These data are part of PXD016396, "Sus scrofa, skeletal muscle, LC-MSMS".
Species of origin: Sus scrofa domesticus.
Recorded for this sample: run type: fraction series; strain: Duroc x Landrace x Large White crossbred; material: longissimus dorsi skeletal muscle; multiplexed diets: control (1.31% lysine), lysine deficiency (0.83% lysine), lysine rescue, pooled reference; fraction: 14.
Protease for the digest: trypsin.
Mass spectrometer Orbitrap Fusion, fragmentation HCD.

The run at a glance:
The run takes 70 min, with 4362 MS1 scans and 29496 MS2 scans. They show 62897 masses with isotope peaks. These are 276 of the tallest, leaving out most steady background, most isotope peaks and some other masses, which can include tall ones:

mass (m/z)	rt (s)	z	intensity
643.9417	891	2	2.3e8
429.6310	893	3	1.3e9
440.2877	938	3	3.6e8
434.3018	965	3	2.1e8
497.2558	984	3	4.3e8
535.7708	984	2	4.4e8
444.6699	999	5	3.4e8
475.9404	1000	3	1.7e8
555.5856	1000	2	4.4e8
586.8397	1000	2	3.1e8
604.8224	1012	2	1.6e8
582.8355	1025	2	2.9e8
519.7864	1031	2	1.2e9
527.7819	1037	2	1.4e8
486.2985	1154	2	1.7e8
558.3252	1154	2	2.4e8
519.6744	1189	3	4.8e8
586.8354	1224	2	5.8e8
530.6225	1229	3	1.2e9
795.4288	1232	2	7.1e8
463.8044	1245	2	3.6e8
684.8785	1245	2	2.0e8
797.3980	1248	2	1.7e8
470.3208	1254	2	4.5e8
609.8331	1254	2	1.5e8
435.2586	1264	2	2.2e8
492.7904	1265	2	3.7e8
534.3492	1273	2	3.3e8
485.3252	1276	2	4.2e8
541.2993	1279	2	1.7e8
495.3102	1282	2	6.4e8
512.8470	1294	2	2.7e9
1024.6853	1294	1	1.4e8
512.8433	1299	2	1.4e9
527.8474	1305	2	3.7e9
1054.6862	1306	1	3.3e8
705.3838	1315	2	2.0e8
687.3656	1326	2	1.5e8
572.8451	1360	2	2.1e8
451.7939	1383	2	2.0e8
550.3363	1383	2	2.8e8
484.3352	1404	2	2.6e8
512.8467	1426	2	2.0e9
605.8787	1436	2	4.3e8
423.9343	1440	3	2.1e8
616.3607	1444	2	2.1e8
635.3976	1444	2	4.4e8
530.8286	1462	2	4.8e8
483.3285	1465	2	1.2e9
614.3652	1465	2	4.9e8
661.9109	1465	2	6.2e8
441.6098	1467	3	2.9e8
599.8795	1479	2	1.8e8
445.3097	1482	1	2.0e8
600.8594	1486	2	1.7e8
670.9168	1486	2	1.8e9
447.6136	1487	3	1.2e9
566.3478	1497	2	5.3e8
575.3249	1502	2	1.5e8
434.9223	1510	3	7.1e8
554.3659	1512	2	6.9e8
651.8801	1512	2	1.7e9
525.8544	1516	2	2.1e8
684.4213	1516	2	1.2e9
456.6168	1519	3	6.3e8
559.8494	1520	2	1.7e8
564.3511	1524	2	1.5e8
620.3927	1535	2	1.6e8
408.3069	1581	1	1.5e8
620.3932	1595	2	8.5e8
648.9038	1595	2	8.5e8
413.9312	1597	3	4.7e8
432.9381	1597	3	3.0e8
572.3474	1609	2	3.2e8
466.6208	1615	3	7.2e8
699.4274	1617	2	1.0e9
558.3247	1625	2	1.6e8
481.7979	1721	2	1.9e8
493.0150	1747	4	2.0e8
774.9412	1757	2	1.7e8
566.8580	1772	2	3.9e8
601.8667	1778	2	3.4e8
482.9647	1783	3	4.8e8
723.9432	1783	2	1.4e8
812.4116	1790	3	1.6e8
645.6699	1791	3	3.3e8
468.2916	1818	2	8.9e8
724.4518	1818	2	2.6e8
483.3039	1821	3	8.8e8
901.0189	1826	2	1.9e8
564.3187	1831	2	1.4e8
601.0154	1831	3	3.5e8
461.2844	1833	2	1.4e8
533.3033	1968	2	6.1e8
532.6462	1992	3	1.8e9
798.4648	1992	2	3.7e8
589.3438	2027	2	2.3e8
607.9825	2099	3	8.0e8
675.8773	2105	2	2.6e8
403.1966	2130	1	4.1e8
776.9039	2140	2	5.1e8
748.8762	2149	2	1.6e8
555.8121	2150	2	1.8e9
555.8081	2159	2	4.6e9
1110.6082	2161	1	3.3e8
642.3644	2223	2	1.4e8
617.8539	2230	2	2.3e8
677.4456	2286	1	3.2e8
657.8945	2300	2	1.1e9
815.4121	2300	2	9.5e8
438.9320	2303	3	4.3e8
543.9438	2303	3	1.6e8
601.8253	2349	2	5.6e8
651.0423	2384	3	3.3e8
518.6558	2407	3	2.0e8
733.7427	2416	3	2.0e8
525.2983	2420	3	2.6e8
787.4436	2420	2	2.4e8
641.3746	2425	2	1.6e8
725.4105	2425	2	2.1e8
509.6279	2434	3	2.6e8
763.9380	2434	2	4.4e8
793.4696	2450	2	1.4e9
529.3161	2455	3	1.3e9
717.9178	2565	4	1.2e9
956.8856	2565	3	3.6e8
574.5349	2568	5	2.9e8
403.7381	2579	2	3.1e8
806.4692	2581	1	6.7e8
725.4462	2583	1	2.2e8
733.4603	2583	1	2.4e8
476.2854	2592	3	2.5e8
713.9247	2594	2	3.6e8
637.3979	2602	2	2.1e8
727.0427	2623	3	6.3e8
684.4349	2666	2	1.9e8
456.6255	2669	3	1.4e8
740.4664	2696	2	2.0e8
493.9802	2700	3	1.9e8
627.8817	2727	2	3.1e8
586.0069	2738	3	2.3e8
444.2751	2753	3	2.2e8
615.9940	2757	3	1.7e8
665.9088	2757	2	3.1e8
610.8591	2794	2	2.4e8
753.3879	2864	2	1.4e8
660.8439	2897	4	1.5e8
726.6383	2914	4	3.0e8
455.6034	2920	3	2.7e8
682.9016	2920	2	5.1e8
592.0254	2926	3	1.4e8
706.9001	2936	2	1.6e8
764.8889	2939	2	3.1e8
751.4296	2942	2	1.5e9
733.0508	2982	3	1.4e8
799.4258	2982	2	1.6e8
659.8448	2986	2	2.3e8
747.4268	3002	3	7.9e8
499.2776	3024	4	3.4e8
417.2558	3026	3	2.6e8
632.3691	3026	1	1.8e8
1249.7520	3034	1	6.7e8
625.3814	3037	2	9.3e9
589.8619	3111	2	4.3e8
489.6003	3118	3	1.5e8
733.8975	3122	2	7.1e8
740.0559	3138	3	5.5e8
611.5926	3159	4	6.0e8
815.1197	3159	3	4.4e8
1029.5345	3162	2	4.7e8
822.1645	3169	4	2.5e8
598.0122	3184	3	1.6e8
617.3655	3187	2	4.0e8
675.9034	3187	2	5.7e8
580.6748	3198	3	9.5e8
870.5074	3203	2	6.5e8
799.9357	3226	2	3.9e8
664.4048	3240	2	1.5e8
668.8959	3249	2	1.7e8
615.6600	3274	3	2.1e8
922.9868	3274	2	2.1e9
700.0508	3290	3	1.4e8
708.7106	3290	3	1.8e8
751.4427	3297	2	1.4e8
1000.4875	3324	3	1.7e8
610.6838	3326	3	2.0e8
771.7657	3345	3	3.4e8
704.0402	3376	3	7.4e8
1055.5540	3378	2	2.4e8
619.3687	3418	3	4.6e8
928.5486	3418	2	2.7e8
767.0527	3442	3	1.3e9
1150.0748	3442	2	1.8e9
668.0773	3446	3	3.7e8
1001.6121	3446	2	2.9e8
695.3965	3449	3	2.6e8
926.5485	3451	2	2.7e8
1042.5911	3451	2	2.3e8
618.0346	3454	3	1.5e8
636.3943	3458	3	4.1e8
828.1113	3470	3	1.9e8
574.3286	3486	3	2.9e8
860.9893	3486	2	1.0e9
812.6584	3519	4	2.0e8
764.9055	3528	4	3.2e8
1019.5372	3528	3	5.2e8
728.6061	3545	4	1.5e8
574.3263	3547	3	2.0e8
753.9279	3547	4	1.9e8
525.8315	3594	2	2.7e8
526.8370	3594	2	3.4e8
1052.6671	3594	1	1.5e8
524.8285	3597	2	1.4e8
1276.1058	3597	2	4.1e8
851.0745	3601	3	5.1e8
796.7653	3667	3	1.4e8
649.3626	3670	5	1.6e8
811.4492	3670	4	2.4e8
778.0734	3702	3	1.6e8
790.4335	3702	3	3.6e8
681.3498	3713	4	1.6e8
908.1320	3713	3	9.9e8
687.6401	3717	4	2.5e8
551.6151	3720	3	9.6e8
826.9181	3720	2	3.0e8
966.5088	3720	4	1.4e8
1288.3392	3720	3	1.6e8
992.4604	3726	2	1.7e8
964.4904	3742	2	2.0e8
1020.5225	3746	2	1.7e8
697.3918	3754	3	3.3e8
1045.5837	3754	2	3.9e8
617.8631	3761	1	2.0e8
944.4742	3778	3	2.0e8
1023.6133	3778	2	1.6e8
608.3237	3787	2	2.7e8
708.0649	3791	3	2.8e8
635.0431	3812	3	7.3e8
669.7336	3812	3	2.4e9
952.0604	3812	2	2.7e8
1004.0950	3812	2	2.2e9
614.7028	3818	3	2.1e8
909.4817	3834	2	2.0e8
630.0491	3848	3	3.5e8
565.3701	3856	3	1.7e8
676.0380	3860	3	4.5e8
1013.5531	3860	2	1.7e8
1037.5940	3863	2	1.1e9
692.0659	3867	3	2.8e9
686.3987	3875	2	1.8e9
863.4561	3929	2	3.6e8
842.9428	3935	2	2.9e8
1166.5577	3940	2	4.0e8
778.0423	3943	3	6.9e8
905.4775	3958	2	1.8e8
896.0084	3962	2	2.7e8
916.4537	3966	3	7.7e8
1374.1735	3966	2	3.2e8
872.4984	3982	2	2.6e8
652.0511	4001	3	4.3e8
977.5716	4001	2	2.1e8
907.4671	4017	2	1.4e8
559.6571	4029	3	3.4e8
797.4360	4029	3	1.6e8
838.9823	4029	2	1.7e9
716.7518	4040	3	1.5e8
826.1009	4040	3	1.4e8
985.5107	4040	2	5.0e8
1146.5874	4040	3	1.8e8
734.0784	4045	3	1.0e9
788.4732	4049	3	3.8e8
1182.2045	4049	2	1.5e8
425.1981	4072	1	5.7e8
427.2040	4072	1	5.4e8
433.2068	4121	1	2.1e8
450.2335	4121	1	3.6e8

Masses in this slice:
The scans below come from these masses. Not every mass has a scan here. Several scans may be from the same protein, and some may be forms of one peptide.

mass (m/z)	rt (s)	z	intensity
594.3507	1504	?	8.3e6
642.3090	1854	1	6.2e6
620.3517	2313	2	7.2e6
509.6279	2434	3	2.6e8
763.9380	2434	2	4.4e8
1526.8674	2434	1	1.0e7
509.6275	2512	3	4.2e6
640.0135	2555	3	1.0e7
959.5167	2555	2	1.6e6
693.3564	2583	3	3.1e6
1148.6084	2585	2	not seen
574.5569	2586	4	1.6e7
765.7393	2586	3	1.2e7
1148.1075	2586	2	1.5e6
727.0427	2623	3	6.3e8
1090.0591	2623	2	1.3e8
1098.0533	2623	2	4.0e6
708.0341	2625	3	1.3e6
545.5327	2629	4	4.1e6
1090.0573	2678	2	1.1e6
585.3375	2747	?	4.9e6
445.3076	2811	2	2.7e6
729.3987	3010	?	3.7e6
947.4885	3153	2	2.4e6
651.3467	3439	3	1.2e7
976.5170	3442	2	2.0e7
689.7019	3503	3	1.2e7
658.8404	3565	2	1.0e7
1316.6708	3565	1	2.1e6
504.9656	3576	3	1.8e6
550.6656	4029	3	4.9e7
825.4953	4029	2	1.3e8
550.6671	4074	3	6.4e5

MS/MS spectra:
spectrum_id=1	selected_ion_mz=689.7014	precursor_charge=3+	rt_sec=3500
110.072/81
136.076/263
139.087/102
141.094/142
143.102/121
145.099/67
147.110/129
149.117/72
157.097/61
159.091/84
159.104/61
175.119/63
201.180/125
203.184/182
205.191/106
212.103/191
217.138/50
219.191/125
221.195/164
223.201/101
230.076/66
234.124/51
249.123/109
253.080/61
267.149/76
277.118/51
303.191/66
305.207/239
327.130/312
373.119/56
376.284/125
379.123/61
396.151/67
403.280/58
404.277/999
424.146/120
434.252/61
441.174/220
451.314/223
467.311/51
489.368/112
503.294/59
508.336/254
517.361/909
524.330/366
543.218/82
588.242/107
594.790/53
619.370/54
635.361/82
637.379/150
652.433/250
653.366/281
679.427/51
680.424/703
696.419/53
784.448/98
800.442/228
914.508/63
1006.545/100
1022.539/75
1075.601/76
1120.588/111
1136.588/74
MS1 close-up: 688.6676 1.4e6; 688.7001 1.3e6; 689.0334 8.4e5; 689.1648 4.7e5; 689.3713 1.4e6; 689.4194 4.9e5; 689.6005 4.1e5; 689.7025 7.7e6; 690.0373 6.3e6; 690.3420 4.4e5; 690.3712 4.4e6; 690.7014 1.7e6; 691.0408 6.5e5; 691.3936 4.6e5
Ranked matches:
1) (itraq8)-VLYP(ox)NDNFFEGK(itraq8) (55%)
2) something unlisted (45%)
Ion assignments: 404.277 (b1+); 517.361 (b2+); 680.424 (b3+); 136.076 (Y immonium); 508.336 (y2+); 652.433 (a3+); 451.314 (y1+); 637.379 (y3+); 376.284 (a1+); 489.368 (a2+); 249.123 (int. YP(ox)-CO); 784.448 (y4+); 1022.539 (b6+); 1136.588 (b7+); 230.076 (int. ND); 619.370 (y3-H2O+); 277.118 (int. YP(ox))

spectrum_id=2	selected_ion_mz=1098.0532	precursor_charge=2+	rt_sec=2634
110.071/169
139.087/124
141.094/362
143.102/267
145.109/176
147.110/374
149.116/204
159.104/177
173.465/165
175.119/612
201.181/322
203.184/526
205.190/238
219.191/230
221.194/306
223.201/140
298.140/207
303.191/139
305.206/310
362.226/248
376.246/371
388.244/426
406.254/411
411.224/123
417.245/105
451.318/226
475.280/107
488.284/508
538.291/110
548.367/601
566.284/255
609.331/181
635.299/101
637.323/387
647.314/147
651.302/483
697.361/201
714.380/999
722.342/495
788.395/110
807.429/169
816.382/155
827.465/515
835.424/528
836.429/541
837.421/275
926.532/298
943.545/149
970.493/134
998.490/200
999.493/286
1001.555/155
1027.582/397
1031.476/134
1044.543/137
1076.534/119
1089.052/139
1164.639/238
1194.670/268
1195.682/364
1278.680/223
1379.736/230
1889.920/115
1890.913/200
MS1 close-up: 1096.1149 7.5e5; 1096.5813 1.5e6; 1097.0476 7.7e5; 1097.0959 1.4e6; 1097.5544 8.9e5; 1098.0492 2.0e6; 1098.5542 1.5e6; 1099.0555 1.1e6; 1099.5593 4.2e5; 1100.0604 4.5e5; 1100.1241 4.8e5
Ranked matches: no confident match

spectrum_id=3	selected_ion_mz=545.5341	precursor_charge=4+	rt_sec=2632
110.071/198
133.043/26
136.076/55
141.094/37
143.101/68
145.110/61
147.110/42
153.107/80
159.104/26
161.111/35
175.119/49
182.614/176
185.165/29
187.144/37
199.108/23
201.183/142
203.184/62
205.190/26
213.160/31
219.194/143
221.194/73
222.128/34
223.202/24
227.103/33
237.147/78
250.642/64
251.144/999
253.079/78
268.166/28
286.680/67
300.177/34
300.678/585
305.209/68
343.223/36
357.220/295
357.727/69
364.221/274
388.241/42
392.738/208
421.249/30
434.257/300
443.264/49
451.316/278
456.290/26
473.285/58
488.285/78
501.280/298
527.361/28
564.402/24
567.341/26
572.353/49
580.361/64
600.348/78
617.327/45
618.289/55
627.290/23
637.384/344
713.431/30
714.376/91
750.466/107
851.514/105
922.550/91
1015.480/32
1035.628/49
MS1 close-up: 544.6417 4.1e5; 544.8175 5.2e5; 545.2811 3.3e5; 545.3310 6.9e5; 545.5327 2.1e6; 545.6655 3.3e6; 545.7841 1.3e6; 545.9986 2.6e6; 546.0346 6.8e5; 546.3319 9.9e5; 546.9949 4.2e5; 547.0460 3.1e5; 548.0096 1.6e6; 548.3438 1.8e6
Ranked matches:
1) (itraq8)-TC(cam)AYTNHTVLPEALER (90%)
Ion assignments: 110.071 (H immonium); 714.376 (y6+); 488.285 (y4+); 618.289 (b8-H2O++); 136.076 (Y immonium); 175.119 (y1+); 617.327 (y5+); 1015.480 (b6+); 133.043 (C(cam) immonium); 627.290 (b8++)

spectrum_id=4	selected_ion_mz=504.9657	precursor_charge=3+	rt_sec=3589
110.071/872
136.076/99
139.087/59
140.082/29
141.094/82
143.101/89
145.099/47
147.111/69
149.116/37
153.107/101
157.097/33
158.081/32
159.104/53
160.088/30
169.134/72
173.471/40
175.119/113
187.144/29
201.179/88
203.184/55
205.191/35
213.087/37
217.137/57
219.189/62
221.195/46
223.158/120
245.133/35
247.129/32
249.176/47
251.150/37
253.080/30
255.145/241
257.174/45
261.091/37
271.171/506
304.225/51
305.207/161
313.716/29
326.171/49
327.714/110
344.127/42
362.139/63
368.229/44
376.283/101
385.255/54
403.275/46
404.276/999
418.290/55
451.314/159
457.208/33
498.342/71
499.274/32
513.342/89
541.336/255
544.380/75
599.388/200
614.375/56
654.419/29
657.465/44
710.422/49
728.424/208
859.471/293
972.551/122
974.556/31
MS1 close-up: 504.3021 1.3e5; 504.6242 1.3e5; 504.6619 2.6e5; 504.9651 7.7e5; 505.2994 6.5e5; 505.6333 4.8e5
Ranked matches:
1) (itraq8)-VHLMETLLPR (99%)
Ion assignments: 404.276 (b1+); 110.071 (H immonium); 271.171 (b2++); 859.471 (y7+); 541.336 (b2+); 255.145 (y2-NH3+); 728.424 (y6+); 599.388 (y5+); 972.551 (y8+); 175.119 (y1+); 327.714 (b3++); 376.283 (a1+); 513.342 (a2+); 498.342 (y4+); 362.139 (int. MET); 217.137 (int. LM-CO); 385.255 (y3+); 710.422 (y6-H2O+); 368.229 (y3-NH3+); 344.127 (int. MET-H2O); 261.091 (int. ME); 251.150 (int. HL); 245.133 (int. LM); 499.274 (b6-H2O++); 654.419 (b3+)

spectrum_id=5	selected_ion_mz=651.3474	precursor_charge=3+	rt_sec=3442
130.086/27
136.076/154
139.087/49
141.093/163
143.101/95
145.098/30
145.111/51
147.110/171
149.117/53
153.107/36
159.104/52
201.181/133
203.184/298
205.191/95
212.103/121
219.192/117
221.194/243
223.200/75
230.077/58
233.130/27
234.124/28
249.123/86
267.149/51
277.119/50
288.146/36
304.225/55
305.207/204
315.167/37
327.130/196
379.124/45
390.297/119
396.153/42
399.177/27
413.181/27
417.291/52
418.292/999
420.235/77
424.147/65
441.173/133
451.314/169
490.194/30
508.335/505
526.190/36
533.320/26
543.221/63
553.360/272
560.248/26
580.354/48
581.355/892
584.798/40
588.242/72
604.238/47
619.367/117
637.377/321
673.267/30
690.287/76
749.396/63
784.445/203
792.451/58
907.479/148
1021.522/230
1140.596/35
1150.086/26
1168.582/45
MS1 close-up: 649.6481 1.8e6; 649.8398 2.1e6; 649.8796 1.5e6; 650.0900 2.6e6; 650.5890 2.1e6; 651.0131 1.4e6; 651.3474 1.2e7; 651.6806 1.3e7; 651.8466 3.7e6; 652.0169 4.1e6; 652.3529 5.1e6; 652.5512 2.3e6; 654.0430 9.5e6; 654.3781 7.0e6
Ranked matches:
1) (itraq8)-LYPNDNFFEGK(itraq8) (99%)
Ion assignments: 418.292 (b1+); 581.355 (b2+); 508.335 (y2+); 637.377 (y3+); 553.360 (a2+); 1021.522 (b6+); 784.445 (y4+); 327.130 (int. PND); 451.314 (y1+); 136.076 (Y immonium); 907.479 (b5+); 441.173 (int. PNDN); 212.103 (int. PN); 390.297 (a1+); 619.367 (y3-H2O+); 792.451 (b4+); 230.077 (int. ND); 1168.582 (b7+); 1140.596 (a7+)

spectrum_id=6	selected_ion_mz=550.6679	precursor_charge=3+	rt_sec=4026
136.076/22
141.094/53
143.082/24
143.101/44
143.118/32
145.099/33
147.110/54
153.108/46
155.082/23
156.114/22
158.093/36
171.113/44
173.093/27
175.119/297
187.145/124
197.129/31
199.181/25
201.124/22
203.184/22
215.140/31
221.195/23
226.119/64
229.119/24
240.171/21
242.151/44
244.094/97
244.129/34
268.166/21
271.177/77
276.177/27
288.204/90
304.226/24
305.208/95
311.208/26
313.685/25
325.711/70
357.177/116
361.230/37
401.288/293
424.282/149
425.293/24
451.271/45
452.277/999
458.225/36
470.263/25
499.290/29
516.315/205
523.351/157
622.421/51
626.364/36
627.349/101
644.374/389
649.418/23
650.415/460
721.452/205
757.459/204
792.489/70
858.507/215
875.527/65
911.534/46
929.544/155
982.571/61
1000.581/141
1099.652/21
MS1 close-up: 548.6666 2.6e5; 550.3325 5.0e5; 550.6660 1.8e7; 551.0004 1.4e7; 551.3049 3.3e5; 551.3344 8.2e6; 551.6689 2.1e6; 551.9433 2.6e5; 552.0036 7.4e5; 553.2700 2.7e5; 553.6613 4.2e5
Ranked matches:
1) (itraq8)-FVVAATLQDIIR (99%)
Ion assignments: 452.277 (b1+); 650.415 (b3+); 644.374 (y5+); 175.119 (y1+); 401.288 (y3+); 858.507 (y7+); 721.452 (b4+); 516.315 (y4+); 757.459 (y6+); 523.351 (a2+); 929.544 (y8+); 424.282 (a1+); 1000.581 (y9+); 187.145 (int. TL-CO); 357.177 (int. LQD); 627.349 (y5-NH3+); 244.094 (int. QD); 288.204 (y2+); 271.177 (y2-NH3+); 792.489 (b5+); 875.527 (b6-H2O+); 226.119 (int. AAT-H2O); 982.571 (y9-H2O+); 622.421 (a3+); 911.534 (y8-H2O+); 242.151 (int. LQ); 171.113 (int. VA); 458.225 (int. TLQD); 158.093 (y1-NH3+); 626.364 (y5-H2O+); 244.129 (int. AAT); 145.099 (int. AT-CO); 143.118 (int. VA-CO); 197.129 (int. TL-H2O); 215.140 (int. TL); 499.290 (y4-NH3+); 173.093 (int. AT); 313.685 (y5-H2O++); 470.263 (int. LQDI); 229.119 (int. DI); 143.082 (int. AA); 155.082 (int. AT-H2O); 201.124 (int. DI-CO); 1099.652 (y10+)

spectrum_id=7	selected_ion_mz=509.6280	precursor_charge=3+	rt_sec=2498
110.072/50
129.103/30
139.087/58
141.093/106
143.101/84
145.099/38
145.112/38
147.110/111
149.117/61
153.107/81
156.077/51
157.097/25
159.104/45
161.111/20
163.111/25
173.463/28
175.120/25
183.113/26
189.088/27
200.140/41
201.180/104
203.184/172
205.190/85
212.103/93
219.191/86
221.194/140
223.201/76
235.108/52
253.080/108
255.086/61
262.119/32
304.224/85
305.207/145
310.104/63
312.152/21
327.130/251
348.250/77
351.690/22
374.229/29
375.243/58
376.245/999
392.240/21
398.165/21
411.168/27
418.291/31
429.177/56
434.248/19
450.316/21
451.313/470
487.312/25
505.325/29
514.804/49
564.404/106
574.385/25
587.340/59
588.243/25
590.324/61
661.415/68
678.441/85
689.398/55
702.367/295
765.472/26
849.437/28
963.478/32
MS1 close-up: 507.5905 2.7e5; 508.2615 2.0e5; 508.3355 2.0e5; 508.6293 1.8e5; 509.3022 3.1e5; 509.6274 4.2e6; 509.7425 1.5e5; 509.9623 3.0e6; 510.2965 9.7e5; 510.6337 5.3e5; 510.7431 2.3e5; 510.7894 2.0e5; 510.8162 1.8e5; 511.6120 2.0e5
Ranked matches:
1) (itraq8)-APNDFNLK(itraq8) (99%)
Ion assignments: 376.245 (b1+); 451.313 (y1+); 702.367 (b4+); 327.130 (int. PND); 564.404 (y2+); 212.103 (int. PN); 678.441 (y3+); 348.250 (a1+); 661.415 (y3-NH3+); 587.340 (b3+); 262.119 (int. FN); 963.478 (b6+); 849.437 (b5+)

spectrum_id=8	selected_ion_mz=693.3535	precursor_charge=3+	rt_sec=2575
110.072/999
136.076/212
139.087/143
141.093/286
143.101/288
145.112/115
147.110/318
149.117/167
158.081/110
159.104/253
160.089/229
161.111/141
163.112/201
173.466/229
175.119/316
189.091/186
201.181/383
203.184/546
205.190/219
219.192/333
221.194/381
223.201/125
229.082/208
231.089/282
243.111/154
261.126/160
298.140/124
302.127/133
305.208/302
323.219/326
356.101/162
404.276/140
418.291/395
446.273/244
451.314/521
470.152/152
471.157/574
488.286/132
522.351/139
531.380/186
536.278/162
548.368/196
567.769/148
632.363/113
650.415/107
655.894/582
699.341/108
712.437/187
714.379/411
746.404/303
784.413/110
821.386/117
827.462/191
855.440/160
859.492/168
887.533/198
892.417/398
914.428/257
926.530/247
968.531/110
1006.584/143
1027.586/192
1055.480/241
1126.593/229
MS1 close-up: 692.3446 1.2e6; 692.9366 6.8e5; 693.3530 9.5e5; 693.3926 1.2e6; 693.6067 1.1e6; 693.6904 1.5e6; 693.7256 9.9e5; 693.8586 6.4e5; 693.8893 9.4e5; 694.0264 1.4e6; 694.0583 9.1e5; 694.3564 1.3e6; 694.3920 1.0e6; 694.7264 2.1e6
Against scan 3, this peptide measures about 101.07 Da lighter. Shared peaks include that scan's y1+, y4+ and y6+. Shifted by that mass: that scan's b6+ to 914.428 (b5+ here).
Ranked matches:
1) (itraq8)-C(cam)AYTNHTVLPEALER (99%)
Ion assignments: 110.072 (H immonium); 714.379 (y6+); 175.119 (y1+); 914.428 (b5+); 926.530 (y8+); 136.076 (Y immonium); 1027.586 (y9+); 827.462 (y7+); 536.278 (b2+); 567.769 (b7-H2O++); 488.286 (y4+); 298.140 (int. PEA); 699.341 (b3+)

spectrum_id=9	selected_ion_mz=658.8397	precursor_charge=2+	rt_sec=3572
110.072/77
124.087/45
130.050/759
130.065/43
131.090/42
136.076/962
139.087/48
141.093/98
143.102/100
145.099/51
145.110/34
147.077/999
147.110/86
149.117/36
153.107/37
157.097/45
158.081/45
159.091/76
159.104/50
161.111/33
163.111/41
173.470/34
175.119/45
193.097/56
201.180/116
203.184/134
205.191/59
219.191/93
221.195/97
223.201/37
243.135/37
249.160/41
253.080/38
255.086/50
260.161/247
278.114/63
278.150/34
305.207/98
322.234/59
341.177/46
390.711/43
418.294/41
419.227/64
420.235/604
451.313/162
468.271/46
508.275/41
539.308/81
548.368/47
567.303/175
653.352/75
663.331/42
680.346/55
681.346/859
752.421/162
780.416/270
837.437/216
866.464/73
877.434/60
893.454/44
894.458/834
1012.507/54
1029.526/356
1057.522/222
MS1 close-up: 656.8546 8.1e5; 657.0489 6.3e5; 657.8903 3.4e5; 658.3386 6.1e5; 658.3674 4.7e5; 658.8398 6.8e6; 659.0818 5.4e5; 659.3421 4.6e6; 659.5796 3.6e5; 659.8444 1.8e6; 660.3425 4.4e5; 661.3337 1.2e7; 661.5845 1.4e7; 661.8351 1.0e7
Ranked matches:
1) (itraq8)-DFNVGGYIQ (99%)
Ion assignments: 147.077 (y1+); 136.076 (Y immonium); 681.346 (b3+); 894.458 (b6+); 130.050 (y1-NH3+); 420.235 (b1+); 1029.526 (a7+); 780.416 (b4+); 260.161 (y2+); 1057.522 (b7+); 837.437 (b5+); 567.303 (b2+); 752.421 (a4+); 539.308 (a2+); 653.352 (a3+); 866.464 (a6+); 278.114 (int. GGY); 877.434 (b6-NH3+); 157.097 (int. VG); 663.331 (b3-H2O+); 243.135 (y2-NH3+)

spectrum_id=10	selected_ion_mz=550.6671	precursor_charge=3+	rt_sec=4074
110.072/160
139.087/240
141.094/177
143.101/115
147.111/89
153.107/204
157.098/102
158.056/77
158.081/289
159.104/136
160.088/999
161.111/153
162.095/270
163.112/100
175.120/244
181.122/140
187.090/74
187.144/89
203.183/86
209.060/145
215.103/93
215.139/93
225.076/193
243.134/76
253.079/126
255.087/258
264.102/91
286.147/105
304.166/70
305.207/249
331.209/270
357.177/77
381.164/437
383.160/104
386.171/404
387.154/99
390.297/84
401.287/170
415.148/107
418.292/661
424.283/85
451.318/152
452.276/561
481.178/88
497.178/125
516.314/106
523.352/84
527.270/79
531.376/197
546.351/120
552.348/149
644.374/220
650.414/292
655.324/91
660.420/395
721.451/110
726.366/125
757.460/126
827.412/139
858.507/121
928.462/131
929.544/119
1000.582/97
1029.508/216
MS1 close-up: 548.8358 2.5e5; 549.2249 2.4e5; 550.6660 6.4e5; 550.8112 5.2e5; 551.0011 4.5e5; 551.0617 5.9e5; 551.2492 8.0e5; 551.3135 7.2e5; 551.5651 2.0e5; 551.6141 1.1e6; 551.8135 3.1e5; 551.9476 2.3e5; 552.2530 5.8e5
Same precursor as scan 6. The peaks in common include that scan's y1+, y3+, y4+, y5+, y6+, y7+, y8+ and y9+.
Ranked matches:
1) (itraq8)-FVVAATLQDIIR (99%)
Ion assignments: 452.276 (b1+); 650.414 (b3+); 175.120 (y1+); 644.374 (y5+); 401.287 (y3+); 757.460 (y6+); 858.507 (y7+); 929.544 (y8+); 721.451 (b4+); 516.314 (y4+); 1000.582 (y9+); 424.283 (a1+); 523.352 (a2+); 357.177 (int. LQD)

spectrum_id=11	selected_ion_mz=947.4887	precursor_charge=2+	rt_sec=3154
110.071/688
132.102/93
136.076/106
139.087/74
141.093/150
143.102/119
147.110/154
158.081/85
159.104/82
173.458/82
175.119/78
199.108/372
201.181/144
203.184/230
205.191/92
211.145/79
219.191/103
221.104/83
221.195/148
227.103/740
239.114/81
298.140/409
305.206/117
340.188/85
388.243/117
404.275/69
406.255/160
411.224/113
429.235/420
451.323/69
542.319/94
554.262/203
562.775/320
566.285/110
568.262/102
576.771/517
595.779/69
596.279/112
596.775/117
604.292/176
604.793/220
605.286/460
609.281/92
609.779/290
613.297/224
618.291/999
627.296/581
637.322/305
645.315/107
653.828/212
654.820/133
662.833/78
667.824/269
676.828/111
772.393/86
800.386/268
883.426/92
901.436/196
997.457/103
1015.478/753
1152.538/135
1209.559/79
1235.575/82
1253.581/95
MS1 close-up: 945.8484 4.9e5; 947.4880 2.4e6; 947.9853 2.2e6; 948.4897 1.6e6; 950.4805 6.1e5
Relative to scan 3, this peptide measures about 285.14 Da lighter. Recurring here: that scan's b6+ and b8++. Shifted by that mass: that scan's y6+ to 429.235 (y4+ here).
Ranked matches:
1) (itraq8)-TC(cam)AYTNHTVLPEAL (99%)
Ion assignments: 618.291 (b8-H2O++); 1015.478 (b6+); 227.103 (int. PE); 110.071 (H immonium); 627.296 (b8++); 576.771 (b7++); 429.235 (y4+); 298.140 (int. PEA); 199.108 (int. PE-CO); 637.322 (b3+); 667.824 (b9-H2O++); 800.386 (b4+); 901.436 (b5+); 406.255 (b1+); 1152.538 (b7+); 411.224 (y4-H2O+); 676.828 (b9++); 566.285 (b2+); 136.076 (Y immonium); 997.457 (b6-H2O+); 568.262 (b7-NH3++); 1253.581 (b8+); 542.319 (y5+); 132.102 (y1+); 883.426 (b5-H2O+); 772.393 (a4+); 340.188 (int. LPE); 221.104 (int. HT-H2O); 1235.575 (b8-H2O+); 239.114 (int. HT); 211.145 (int. LP)

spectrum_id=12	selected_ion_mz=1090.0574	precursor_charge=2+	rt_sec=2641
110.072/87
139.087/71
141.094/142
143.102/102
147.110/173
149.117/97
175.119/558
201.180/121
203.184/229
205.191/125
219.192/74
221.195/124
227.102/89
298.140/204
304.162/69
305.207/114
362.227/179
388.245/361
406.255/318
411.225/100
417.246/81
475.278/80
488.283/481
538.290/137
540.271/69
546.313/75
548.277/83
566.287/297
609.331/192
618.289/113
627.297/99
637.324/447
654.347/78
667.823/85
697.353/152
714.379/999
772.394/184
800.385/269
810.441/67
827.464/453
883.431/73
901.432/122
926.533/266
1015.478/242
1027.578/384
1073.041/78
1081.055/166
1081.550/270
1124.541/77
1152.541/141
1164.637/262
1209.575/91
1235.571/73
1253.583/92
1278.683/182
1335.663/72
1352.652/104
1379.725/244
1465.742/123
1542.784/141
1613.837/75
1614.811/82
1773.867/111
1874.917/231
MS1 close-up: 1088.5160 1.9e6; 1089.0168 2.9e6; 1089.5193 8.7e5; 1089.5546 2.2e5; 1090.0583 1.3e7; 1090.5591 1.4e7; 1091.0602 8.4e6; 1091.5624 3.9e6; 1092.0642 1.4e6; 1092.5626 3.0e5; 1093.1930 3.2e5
Same neutral mass as scan 3, at another charge and at about the same time. Recurring here: that scan's b6+, b8++, y1+, y4+ and y6+.
Ranked matches:
1) (itraq8)-TC(cam)AYTNHTVLPEALER (99%)
Ion assignments: 714.379 (y6+); 175.119 (y1+); 488.283 (y4+); 827.464 (y7+); 637.324 (b3+); 1027.578 (y9+); 406.255 (b1+); 566.287 (b2+); 1081.550 (parent-NH3++); 800.385 (b4+); 926.533 (y8+); 1164.637 (y10+); 1379.725 (y12+); 1015.478 (b6+); 298.140 (int. PEA); 609.331 (a3+); 772.394 (a4+); 1278.683 (y11+); 1081.055 (parent-H2O++); 697.353 (y6-NH3+); 1152.541 (b7+); 1542.784 (y13+); 538.290 (a2+); 1465.742 (b10+); 901.432 (b5+); 618.289 (b8-H2O++); 1773.867 (y15+); 1352.652 (b9+); 411.225 (int. LPEA); 627.297 (b8++); 1253.583 (b8+); 227.102 (int. PE); 110.072 (H immonium); 667.823 (b9-H2O++); 548.277 (b2-H2O+); 417.246 (y3+); 1124.541 (a7+); 1613.837 (y14+); 1235.571 (b8-H2O+); 883.431 (b5-H2O+); 304.162 (y2+); 810.441 (y7-NH3+)

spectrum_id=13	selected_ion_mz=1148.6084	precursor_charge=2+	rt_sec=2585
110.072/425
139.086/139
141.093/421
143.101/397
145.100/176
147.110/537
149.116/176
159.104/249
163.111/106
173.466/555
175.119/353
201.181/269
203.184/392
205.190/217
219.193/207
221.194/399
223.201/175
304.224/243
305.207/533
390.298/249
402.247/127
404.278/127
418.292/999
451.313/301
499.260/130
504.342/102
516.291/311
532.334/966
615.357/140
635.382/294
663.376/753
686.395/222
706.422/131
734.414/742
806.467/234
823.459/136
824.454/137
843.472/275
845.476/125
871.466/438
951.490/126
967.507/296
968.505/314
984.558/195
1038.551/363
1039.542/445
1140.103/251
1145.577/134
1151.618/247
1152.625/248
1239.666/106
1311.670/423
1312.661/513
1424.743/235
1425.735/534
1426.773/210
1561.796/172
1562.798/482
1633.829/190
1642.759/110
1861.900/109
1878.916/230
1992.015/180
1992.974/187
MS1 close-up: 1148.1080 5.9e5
Ranked matches:
1) (itraq8)-INMAHLC(cam)IAGSHAVNGVAR picked at isotope +1 (99%)
Ion assignments: 418.292 (b1+); 532.334 (b2+); 663.376 (b3+); 734.414 (b4+); 1425.735 (y14+ isotope); 1562.798 (y15+ isotope); 871.466 (b5+); 110.072 (H immonium); 1311.670 (y13+); 1038.551 (y11+); 175.119 (y1+); 968.505 (y10+ isotope); 516.291 (y5+); 967.507 (y10+); 635.382 (a3+); 390.298 (a1+); 1152.625 (y12+ isotope); 1151.618 (y12+); 1424.743 (y14+); 686.395 (y7+); 984.558 (b6+); 1561.796 (y15+); 615.357 (y6+); 823.459 (y8+); 706.422 (a4+); 499.260 (y5-NH3+); 402.247 (y4+); 1239.666 (b8-H2O+); 504.342 (a2+)

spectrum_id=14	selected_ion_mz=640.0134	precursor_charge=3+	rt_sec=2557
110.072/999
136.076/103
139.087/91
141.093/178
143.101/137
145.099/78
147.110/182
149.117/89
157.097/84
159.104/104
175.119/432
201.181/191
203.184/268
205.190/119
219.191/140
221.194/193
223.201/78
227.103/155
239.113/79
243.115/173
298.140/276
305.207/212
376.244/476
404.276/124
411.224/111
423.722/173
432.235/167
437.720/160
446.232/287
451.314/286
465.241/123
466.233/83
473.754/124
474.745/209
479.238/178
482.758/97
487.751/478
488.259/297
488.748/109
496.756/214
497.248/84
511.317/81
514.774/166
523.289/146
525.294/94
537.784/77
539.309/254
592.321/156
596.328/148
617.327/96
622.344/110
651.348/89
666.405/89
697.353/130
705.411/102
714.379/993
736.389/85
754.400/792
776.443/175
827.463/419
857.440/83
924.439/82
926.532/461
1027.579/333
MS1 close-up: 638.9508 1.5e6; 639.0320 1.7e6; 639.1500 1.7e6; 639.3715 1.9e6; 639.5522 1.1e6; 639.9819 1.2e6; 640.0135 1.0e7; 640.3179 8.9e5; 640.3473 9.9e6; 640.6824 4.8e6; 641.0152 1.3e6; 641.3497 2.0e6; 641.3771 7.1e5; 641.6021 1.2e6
Against scan 8, this peptide measures about 160.02 Da lighter. Recurring here: scan 8's y1+, y6+, y7+, y8+ and y9+. Shifted by that mass: that scan's b3+ to 539.309 (b2+ here), b5+ to 754.400 (b4+ here).
Ranked matches:
1) (itraq8)-AYTNHTVLPEALER (99%)
Ion assignments: 110.072 (H immonium); 714.379 (y6+); 754.400 (b4+); 487.751 (b6-H2O++); 926.532 (y8+); 175.119 (y1+); 827.463 (y7+); 1027.579 (y9+); 446.232 (b5++); 298.140 (int. PEA); 539.309 (b2+); 496.756 (b6++); 437.720 (b5-NH3++); 227.103 (int. PE); 697.353 (y6-NH3+); 411.224 (int. LPEA); 622.344 (b3-H2O+); 136.076 (Y immonium); 617.327 (y5+); 736.389 (b4-H2O+); 511.317 (a2+); 239.113 (int. HT); 537.784 (b7-NH3++)

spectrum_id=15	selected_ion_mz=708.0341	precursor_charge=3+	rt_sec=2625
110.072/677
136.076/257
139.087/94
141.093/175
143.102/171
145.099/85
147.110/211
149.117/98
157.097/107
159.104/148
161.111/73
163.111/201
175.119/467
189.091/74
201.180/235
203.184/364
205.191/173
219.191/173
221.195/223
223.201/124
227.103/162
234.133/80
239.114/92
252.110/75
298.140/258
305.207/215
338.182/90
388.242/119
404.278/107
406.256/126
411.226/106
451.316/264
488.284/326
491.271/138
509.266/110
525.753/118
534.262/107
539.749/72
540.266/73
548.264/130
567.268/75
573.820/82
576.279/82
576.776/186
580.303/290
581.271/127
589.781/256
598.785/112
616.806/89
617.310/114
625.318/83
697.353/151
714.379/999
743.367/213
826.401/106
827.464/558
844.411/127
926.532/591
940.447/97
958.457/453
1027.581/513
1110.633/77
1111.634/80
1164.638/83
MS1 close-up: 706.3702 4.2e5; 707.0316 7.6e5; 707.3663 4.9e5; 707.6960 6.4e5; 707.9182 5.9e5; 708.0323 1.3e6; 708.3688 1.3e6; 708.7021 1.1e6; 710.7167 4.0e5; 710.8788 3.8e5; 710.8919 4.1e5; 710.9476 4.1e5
Relative to scan 12, this peptide measures about 57.02 Da lighter. The peaks in common include scan 12's b1+, y1+, y4+, y6+, y7+, y8+, y9+ and y10+. Moved by the same mass: scan 12's b2+ to 509.266, b3+ to 580.303, b4+ to 743.367, b5+ to 844.411, b6+ to 958.457.
Ranked matches:
1) (itraq8)-TCAYTNHTVLPEALER (99%)
Ion assignments: 714.379 (y6+); 110.072 (H immonium); 926.532 (y8+); 827.464 (y7+); 1027.581 (y9+); 175.119 (y1+); 958.457 (b6+); 488.284 (y4+); 580.303 (b3+); 298.140 (int. PEA); 136.076 (Y immonium); 589.781 (b8-H2O++); 743.367 (b4+); 227.103 (int. PE); 697.353 (y6-NH3+); 548.264 (b7++); 844.411 (b5+); 406.256 (b1+); 598.785 (b8++); 509.266 (b2+); 826.401 (b5-H2O+); 411.226 (int. LPEA); 940.447 (b6-H2O+); 239.114 (int. HT); 338.182 (int. HTV); 1164.638 (y10+); 573.820 (y10-H2O++); 252.110 (int. NH); 540.266 (int. PEALE); 539.749 (b7-NH3++)

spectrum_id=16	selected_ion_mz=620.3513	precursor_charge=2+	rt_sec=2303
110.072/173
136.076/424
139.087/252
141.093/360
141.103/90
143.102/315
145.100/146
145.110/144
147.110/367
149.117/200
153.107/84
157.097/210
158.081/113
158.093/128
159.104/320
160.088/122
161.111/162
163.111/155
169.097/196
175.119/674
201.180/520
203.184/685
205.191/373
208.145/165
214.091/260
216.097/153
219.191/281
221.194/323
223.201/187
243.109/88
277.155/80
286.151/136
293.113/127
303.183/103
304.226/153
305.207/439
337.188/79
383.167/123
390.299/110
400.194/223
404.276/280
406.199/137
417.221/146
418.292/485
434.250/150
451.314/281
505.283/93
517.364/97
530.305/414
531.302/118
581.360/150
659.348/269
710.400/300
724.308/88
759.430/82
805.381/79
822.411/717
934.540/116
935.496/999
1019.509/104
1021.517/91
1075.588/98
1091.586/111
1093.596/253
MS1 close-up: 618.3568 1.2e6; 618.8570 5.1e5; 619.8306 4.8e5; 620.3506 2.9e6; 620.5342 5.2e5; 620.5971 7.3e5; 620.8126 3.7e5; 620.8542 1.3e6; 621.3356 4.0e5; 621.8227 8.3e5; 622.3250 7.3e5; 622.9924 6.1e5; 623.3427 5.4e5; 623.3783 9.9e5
Ranked matches:
1) (itraq8)-IYEINQR (99%)
Ion assignments: 822.411 (y6+); 175.119 (y1+); 418.292 (b1+); 136.076 (Y immonium); 530.305 (y4+); 710.400 (b3+); 659.348 (y5+); 400.194 (y3-NH3+); 581.360 (b2+); 417.221 (y3+); 406.199 (int. YEI); 286.151 (y2-NH3+); 158.093 (y1-NH3+); 390.299 (a1+); 805.381 (y6-NH3+)

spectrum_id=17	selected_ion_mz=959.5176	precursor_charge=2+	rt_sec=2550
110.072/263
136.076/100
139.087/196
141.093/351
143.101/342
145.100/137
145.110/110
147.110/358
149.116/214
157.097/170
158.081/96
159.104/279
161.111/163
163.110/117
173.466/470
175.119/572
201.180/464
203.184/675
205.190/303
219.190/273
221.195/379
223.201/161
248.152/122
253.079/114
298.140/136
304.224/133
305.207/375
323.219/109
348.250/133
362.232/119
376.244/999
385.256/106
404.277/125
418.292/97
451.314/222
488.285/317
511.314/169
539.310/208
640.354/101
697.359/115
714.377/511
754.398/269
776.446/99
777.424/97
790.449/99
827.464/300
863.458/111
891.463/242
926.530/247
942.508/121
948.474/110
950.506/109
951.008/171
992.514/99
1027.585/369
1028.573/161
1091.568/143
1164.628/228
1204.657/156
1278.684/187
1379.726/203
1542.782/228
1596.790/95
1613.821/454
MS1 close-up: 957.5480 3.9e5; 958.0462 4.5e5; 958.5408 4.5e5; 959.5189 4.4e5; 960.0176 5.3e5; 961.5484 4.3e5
Same neutral mass as scan 14, in a different charge state and at about the same time. The peaks in common include scan 14's b2+, b4+, y1+, y6+, y7+, y8+ and y9+.
Ranked matches:
1) (itraq8)-AYTNHTVLPEALER (99%)
Ion assignments: 376.244 (b1+); 175.119 (y1+); 714.377 (y6+); 1027.585 (y9+); 488.285 (y4+); 827.464 (y7+); 754.398 (b4+); 110.072 (H immonium); 926.530 (y8+); 891.463 (b5+); 1542.782 (y13+); 1164.628 (y10+); 539.310 (b2+); 1379.726 (y12+); 1278.684 (y11+); 951.008 (parent-NH3++); 511.314 (a2+); 1204.657 (b8+); 1091.568 (b7+); 298.140 (int. PEA); 348.250 (a1+); 697.359 (y6-NH3+); 863.458 (b13-H2O++); 950.506 (parent-H2O++); 640.354 (b3+); 136.076 (Y immonium); 992.514 (b6+)

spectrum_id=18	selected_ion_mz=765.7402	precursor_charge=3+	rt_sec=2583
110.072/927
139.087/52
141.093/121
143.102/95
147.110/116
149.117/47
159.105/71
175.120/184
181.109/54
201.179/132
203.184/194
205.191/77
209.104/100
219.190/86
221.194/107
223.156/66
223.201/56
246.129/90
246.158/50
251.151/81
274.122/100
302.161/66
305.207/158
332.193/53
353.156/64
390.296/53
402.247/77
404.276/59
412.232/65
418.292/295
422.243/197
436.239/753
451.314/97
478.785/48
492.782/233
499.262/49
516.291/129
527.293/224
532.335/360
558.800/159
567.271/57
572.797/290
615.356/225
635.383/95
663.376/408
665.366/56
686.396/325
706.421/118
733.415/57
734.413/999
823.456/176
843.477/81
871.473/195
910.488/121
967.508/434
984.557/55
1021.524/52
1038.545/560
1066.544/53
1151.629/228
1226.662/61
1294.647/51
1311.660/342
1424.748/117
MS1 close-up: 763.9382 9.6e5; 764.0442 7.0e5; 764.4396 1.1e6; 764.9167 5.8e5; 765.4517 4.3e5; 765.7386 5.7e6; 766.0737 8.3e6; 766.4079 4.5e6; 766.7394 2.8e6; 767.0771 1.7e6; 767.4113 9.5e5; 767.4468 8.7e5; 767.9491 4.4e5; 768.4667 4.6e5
Ranked matches:
1) (itraq8)-INMAHLC(cam)IAGSHAVNGVAR (99%)
Ion assignments: 734.413 (b4+); 110.072 (H immonium); 436.239 (b5++); 1038.545 (y11+); 967.508 (y10+); 663.376 (b3+); 532.335 (b2+); 1311.660 (y13+); 686.396 (y7+); 418.292 (b1+); 572.797 (b7++); 492.782 (b6++); 1151.629 (y12+); 615.356 (y6+); 871.473 (b5+); 175.120 (y1+); 823.456 (y8+); 516.291 (y5+); 910.488 (y9+); 706.421 (a4+); 1424.748 (y14+); 274.122 (int. LC(cam)); 209.104 (int. AH); 635.383 (a3+); 246.129 (int. LC(cam)-CO); 843.477 (a5+); 251.151 (int. HL); 402.247 (y4+); 223.156 (int. HL-CO); 412.232 (y8++); 353.156 (int. AGSH); 984.557 (b6+); 181.109 (int. AH-CO); 390.296 (a1+); 1021.524 (y11-NH3+); 1294.647 (y13-NH3+); 246.158 (y2+); 499.262 (y5-NH3+)

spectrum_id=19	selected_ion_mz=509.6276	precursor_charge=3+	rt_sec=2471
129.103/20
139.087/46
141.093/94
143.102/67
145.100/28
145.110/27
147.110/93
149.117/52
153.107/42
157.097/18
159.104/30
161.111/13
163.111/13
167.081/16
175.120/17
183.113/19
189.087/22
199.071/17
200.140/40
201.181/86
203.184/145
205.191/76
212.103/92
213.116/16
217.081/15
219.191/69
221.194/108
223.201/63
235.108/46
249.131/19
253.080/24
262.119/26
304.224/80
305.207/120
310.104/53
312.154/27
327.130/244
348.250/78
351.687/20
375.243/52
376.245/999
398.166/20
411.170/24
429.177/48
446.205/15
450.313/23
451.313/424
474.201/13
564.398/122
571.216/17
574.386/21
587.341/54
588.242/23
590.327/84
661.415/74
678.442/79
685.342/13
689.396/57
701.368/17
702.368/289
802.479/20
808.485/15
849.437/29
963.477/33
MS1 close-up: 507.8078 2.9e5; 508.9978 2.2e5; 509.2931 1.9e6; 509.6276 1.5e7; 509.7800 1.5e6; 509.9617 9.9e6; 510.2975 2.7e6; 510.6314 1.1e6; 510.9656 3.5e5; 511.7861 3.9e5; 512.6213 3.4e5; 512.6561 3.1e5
The same precursor as scan 7 and at about the same time. Recurring here: scan 7's b1+, b3+, b4+, b5+, b6+, y1+, y2+ and y3+.
Ranked matches:
1) (itraq8)-APNDFNLK(itraq8) (99%)
Ion assignments: 376.245 (b1+); 451.313 (y1+); 702.368 (b4+); 327.130 (int. PND); 564.398 (y2+); 212.103 (int. PN); 678.442 (y3+); 348.250 (a1+); 661.415 (y3-NH3+); 587.341 (b3+); 963.477 (b6+); 849.437 (b5+); 262.119 (int. FN); 808.485 (y4-NH3+); 685.342 (b4-NH3+)

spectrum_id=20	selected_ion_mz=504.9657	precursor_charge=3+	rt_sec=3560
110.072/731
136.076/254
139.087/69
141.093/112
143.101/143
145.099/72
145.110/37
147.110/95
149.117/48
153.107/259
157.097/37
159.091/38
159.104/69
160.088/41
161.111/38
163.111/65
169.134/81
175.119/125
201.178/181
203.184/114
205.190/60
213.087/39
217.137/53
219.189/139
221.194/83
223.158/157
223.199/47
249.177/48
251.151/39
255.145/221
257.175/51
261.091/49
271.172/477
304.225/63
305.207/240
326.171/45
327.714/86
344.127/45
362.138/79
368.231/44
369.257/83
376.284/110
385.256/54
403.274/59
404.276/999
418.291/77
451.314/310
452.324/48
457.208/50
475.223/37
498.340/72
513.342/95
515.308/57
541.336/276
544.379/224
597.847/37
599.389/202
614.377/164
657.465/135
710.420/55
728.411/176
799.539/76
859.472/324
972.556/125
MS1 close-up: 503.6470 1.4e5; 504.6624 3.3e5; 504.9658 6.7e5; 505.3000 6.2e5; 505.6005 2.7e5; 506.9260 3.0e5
Same precursor as scan 4 and at about the same time. Shared peaks include scan 4's b2++, b3++, y1+, y3+, y4+, y5+, y7+ and y8+.
Ranked matches:
1) (itraq8)-VHLMETLLPR (99%)
Ion assignments: 110.072 (H immonium); 271.172 (b2++); 859.472 (y7+); 541.336 (b2+); 255.145 (y2-NH3+); 599.389 (y5+); 223.158 (int. HL-CO); 175.119 (y1+); 972.556 (y8+); 376.284 (a1+); 513.342 (a2+); 327.714 (b3++); 362.138 (int. MET); 498.340 (y4+); 710.420 (y6-H2O+); 385.256 (y3+); 261.091 (int. ME); 344.127 (int. MET-H2O); 368.231 (y3-NH3+); 251.151 (int. HL); 475.223 (int. LMET)

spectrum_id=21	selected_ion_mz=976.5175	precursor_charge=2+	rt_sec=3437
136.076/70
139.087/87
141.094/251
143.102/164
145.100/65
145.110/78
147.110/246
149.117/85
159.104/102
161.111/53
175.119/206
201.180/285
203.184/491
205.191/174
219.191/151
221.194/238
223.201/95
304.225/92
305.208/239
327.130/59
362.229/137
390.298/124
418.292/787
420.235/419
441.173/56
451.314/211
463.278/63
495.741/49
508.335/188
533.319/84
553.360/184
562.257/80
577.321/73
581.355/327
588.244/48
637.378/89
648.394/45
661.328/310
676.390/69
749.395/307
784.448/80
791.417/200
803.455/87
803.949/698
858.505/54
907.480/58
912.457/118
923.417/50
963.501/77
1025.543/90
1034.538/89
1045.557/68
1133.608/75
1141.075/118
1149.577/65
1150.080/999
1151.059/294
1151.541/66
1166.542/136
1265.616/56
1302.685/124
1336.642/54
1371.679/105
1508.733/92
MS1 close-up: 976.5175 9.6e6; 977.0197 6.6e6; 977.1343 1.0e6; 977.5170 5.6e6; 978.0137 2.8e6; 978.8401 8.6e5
Same neutral mass as scan 5, at another charge and at about the same time. Recurring here: scan 5's b1+, b2+, b5+, y1+, y2+, y3+ and y4+.
Ranked matches:
1) (itraq8)-LYPNDNFFEGK(itraq8) (99%)
Ion assignments: 418.292 (b1+); 581.355 (b2+); 451.314 (y1+); 508.335 (y2+); 553.360 (a2+); 390.298 (a1+); 1371.679 (y9+); 637.378 (y3+); 784.448 (y4+); 136.076 (Y immonium); 1045.557 (y6+); 1151.541 (b7-NH3+); 327.130 (int. PND); 907.480 (b5+); 441.173 (int. PNDN)

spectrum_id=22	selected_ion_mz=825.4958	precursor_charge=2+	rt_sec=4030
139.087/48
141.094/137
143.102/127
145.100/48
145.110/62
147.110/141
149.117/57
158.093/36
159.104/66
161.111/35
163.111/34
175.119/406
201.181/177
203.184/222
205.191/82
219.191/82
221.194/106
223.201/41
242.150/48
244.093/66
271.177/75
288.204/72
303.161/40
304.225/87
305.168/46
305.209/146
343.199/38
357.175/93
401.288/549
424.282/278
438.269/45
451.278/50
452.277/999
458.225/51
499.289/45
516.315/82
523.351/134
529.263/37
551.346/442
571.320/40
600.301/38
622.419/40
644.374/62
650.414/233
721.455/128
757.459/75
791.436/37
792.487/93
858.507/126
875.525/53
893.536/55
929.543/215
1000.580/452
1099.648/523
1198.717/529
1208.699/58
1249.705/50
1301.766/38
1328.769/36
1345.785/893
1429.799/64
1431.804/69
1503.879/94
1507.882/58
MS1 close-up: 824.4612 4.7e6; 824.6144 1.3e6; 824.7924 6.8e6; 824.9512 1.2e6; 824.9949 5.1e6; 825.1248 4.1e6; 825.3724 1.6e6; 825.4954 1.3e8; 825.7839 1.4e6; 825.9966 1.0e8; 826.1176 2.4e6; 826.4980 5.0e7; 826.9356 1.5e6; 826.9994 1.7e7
Same neutral mass as scan 10, in a different charge state. The peaks in common include scan 10's y1+, y3+, y4+, y5+, y6+, y7+, y8+ and y9+.
Ranked matches:
1) (itraq8)-FVVAATLQDIIR (99%)
Ion assignments: 452.277 (b1+); 401.288 (y3+); 1198.717 (y11+); 1099.648 (y10+); 1000.580 (y9+); 551.346 (b2+); 175.119 (y1+); 424.282 (a1+); 650.414 (b3+); 929.543 (y8+); 523.351 (a2+); 721.455 (b4+); 858.507 (y7+); 357.175 (int. LQD); 792.487 (b5+); 516.315 (y4+); 271.177 (y2-NH3+); 757.459 (y6+); 288.204 (y2+); 244.093 (int. QD); 644.374 (y5+); 893.536 (b6+); 875.525 (b6-H2O+); 458.225 (int. TLQD); 1249.705 (b9+); 242.150 (int. LQ); 499.289 (y4-NH3+); 622.419 (a3+); 343.199 (int. TLQ); 158.093 (y1-NH3+)

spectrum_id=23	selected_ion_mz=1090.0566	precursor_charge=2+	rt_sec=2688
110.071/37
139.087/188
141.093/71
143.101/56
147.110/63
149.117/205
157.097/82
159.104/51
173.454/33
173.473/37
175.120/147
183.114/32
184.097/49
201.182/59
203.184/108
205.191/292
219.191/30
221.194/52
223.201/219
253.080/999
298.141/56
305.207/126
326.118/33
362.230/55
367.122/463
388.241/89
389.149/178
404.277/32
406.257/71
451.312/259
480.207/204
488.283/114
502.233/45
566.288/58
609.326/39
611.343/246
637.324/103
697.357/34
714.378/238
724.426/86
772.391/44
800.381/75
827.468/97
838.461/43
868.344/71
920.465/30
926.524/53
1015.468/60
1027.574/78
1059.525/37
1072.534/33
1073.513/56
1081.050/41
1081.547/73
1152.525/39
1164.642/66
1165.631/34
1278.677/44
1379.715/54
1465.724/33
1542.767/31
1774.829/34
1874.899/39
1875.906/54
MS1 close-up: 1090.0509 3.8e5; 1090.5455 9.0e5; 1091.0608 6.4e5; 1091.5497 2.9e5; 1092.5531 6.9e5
The same precursor as scan 12. Recurring here: that scan's y6+, y7+, y8+, y9+, y10+, y11+, y12+ and y13+.
Ranked matches:
1) (itraq8)-TC(cam)AYTNHTVLPEALER (99%)
Ion assignments: 714.378 (y6+); 175.120 (y1+); 488.283 (y4+); 637.324 (b3+); 827.468 (y7+); 1027.574 (y9+); 800.381 (b4+); 1081.547 (parent-NH3++); 406.257 (b1+); 1164.642 (y10+); 1015.468 (b6+); 566.288 (b2+); 1379.715 (y12+); 926.524 (y8+); 1278.677 (y11+); 772.391 (a4+); 1081.050 (parent-H2O++); 609.326 (a3+); 1152.525 (b7+); 110.071 (H immonium); 697.357 (y6-NH3+); 1465.724 (b10+); 1542.767 (y13+)

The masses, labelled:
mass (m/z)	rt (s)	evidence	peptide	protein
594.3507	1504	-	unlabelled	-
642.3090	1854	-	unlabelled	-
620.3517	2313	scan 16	(itraq8)-IYEINQR	Alpha-1,4 glucan phosphorylase (A0A8D1BTD3)
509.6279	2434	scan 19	(itraq8)-APNDFNLK(itraq8)	Alpha-1,4 glucan phosphorylase (A0A8D1BTD3)
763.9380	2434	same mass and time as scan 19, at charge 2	(itraq8)-APNDFNLK(itraq8)	Alpha-1,4 glucan phosphorylase (A0A8D1BTD3)
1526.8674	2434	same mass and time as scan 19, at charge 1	(itraq8)-APNDFNLK(itraq8)	Alpha-1,4 glucan phosphorylase (A0A8D1BTD3)
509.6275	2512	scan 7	(itraq8)-APNDFNLK(itraq8)	Alpha-1,4 glucan phosphorylase (A0A8D1BTD3)
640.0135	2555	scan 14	(itraq8)-AYTNHTVLPEALER	Alpha-1,4 glucan phosphorylase (A0A8D1BTD3)
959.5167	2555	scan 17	(itraq8)-AYTNHTVLPEALER	Alpha-1,4 glucan phosphorylase (A0A8D1BTD3)
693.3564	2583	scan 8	(itraq8)-C(cam)AYTNHTVLPEALER	Alpha-1,4 glucan phosphorylase (A0A8D1BTD3)
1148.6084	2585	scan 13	(itraq8)-INMAHLC(cam)IAGSHAVNGVAR picked at isotope +1	Alpha-1,4 glucan phosphorylase (A0A8D1BTD3)
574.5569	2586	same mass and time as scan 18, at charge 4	(itraq8)-INMAHLC(cam)IAGSHAVNGVAR	Alpha-1,4 glucan phosphorylase (A0A8D1BTD3)
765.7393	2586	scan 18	(itraq8)-INMAHLC(cam)IAGSHAVNGVAR	Alpha-1,4 glucan phosphorylase (A0A8D1BTD3)
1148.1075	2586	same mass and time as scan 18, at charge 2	(itraq8)-INMAHLC(cam)IAGSHAVNGVAR	Alpha-1,4 glucan phosphorylase (A0A8D1BTD3)
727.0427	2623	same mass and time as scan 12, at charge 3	(itraq8)-TC(cam)AYTNHTVLPEALER	Alpha-1,4 glucan phosphorylase (A0A8D1BTD3)
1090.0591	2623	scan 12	(itraq8)-TC(cam)AYTNHTVLPEALER	Alpha-1,4 glucan phosphorylase (A0A8D1BTD3)
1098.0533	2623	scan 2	unlabelled	-
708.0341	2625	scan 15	(itraq8)-TCAYTNHTVLPEALER	Alpha-1,4 glucan phosphorylase (A0A8D1BTD3)
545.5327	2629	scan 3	(itraq8)-TC(cam)AYTNHTVLPEALER	Alpha-1,4 glucan phosphorylase (A0A8D1BTD3)
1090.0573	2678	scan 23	(itraq8)-TC(cam)AYTNHTVLPEALER	Alpha-1,4 glucan phosphorylase (A0A8D1BTD3)
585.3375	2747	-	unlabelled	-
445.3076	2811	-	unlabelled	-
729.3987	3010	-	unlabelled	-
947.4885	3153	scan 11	(itraq8)-TC(cam)AYTNHTVLPEAL	Alpha-1,4 glucan phosphorylase (A0A8D1BTD3)
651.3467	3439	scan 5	(itraq8)-LYPNDNFFEGK(itraq8)	Alpha-1,4 glucan phosphorylase (A0A8D1BTD3)
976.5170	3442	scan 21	(itraq8)-LYPNDNFFEGK(itraq8)	Alpha-1,4 glucan phosphorylase (A0A8D1BTD3)
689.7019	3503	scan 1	(itraq8)-VLYP(ox)NDNFFEGK(itraq8) (uncertain)	Alpha-1,4 glucan phosphorylase (A0A8D1BTD3), if the peptide is right
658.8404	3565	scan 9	(itraq8)-DFNVGGYIQ	Alpha-1,4 glucan phosphorylase (A0A8D1BTD3)
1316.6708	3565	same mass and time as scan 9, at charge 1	(itraq8)-DFNVGGYIQ	Alpha-1,4 glucan phosphorylase (A0A8D1BTD3)
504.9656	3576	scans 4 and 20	(itraq8)-VHLMETLLPR	Alpha-1,4 glucan phosphorylase (A0A8D1BTD3)
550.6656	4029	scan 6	(itraq8)-FVVAATLQDIIR	Alpha-1,4 glucan phosphorylase (A0A8D1BTD3)
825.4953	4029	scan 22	(itraq8)-FVVAATLQDIIR	Alpha-1,4 glucan phosphorylase (A0A8D1BTD3)
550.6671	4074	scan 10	(itraq8)-FVVAATLQDIIR	Alpha-1,4 glucan phosphorylase (A0A8D1BTD3)

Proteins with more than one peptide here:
- Scans 3, 4, 5, 6, 7, 8, 9, 10, 11, 12, 13, 14, 15, 16, 17, 18, 19, 20, 21, 22 and 23: 11 peptides of Alpha-1,4 glucan phosphorylase (A0A8D1BTD3). These scans cover residues 249-265, 280-290, 299-310, 406-421, 424-433, 438-444 and 474-492 of its 876 residues. Scan 1 may belong here too.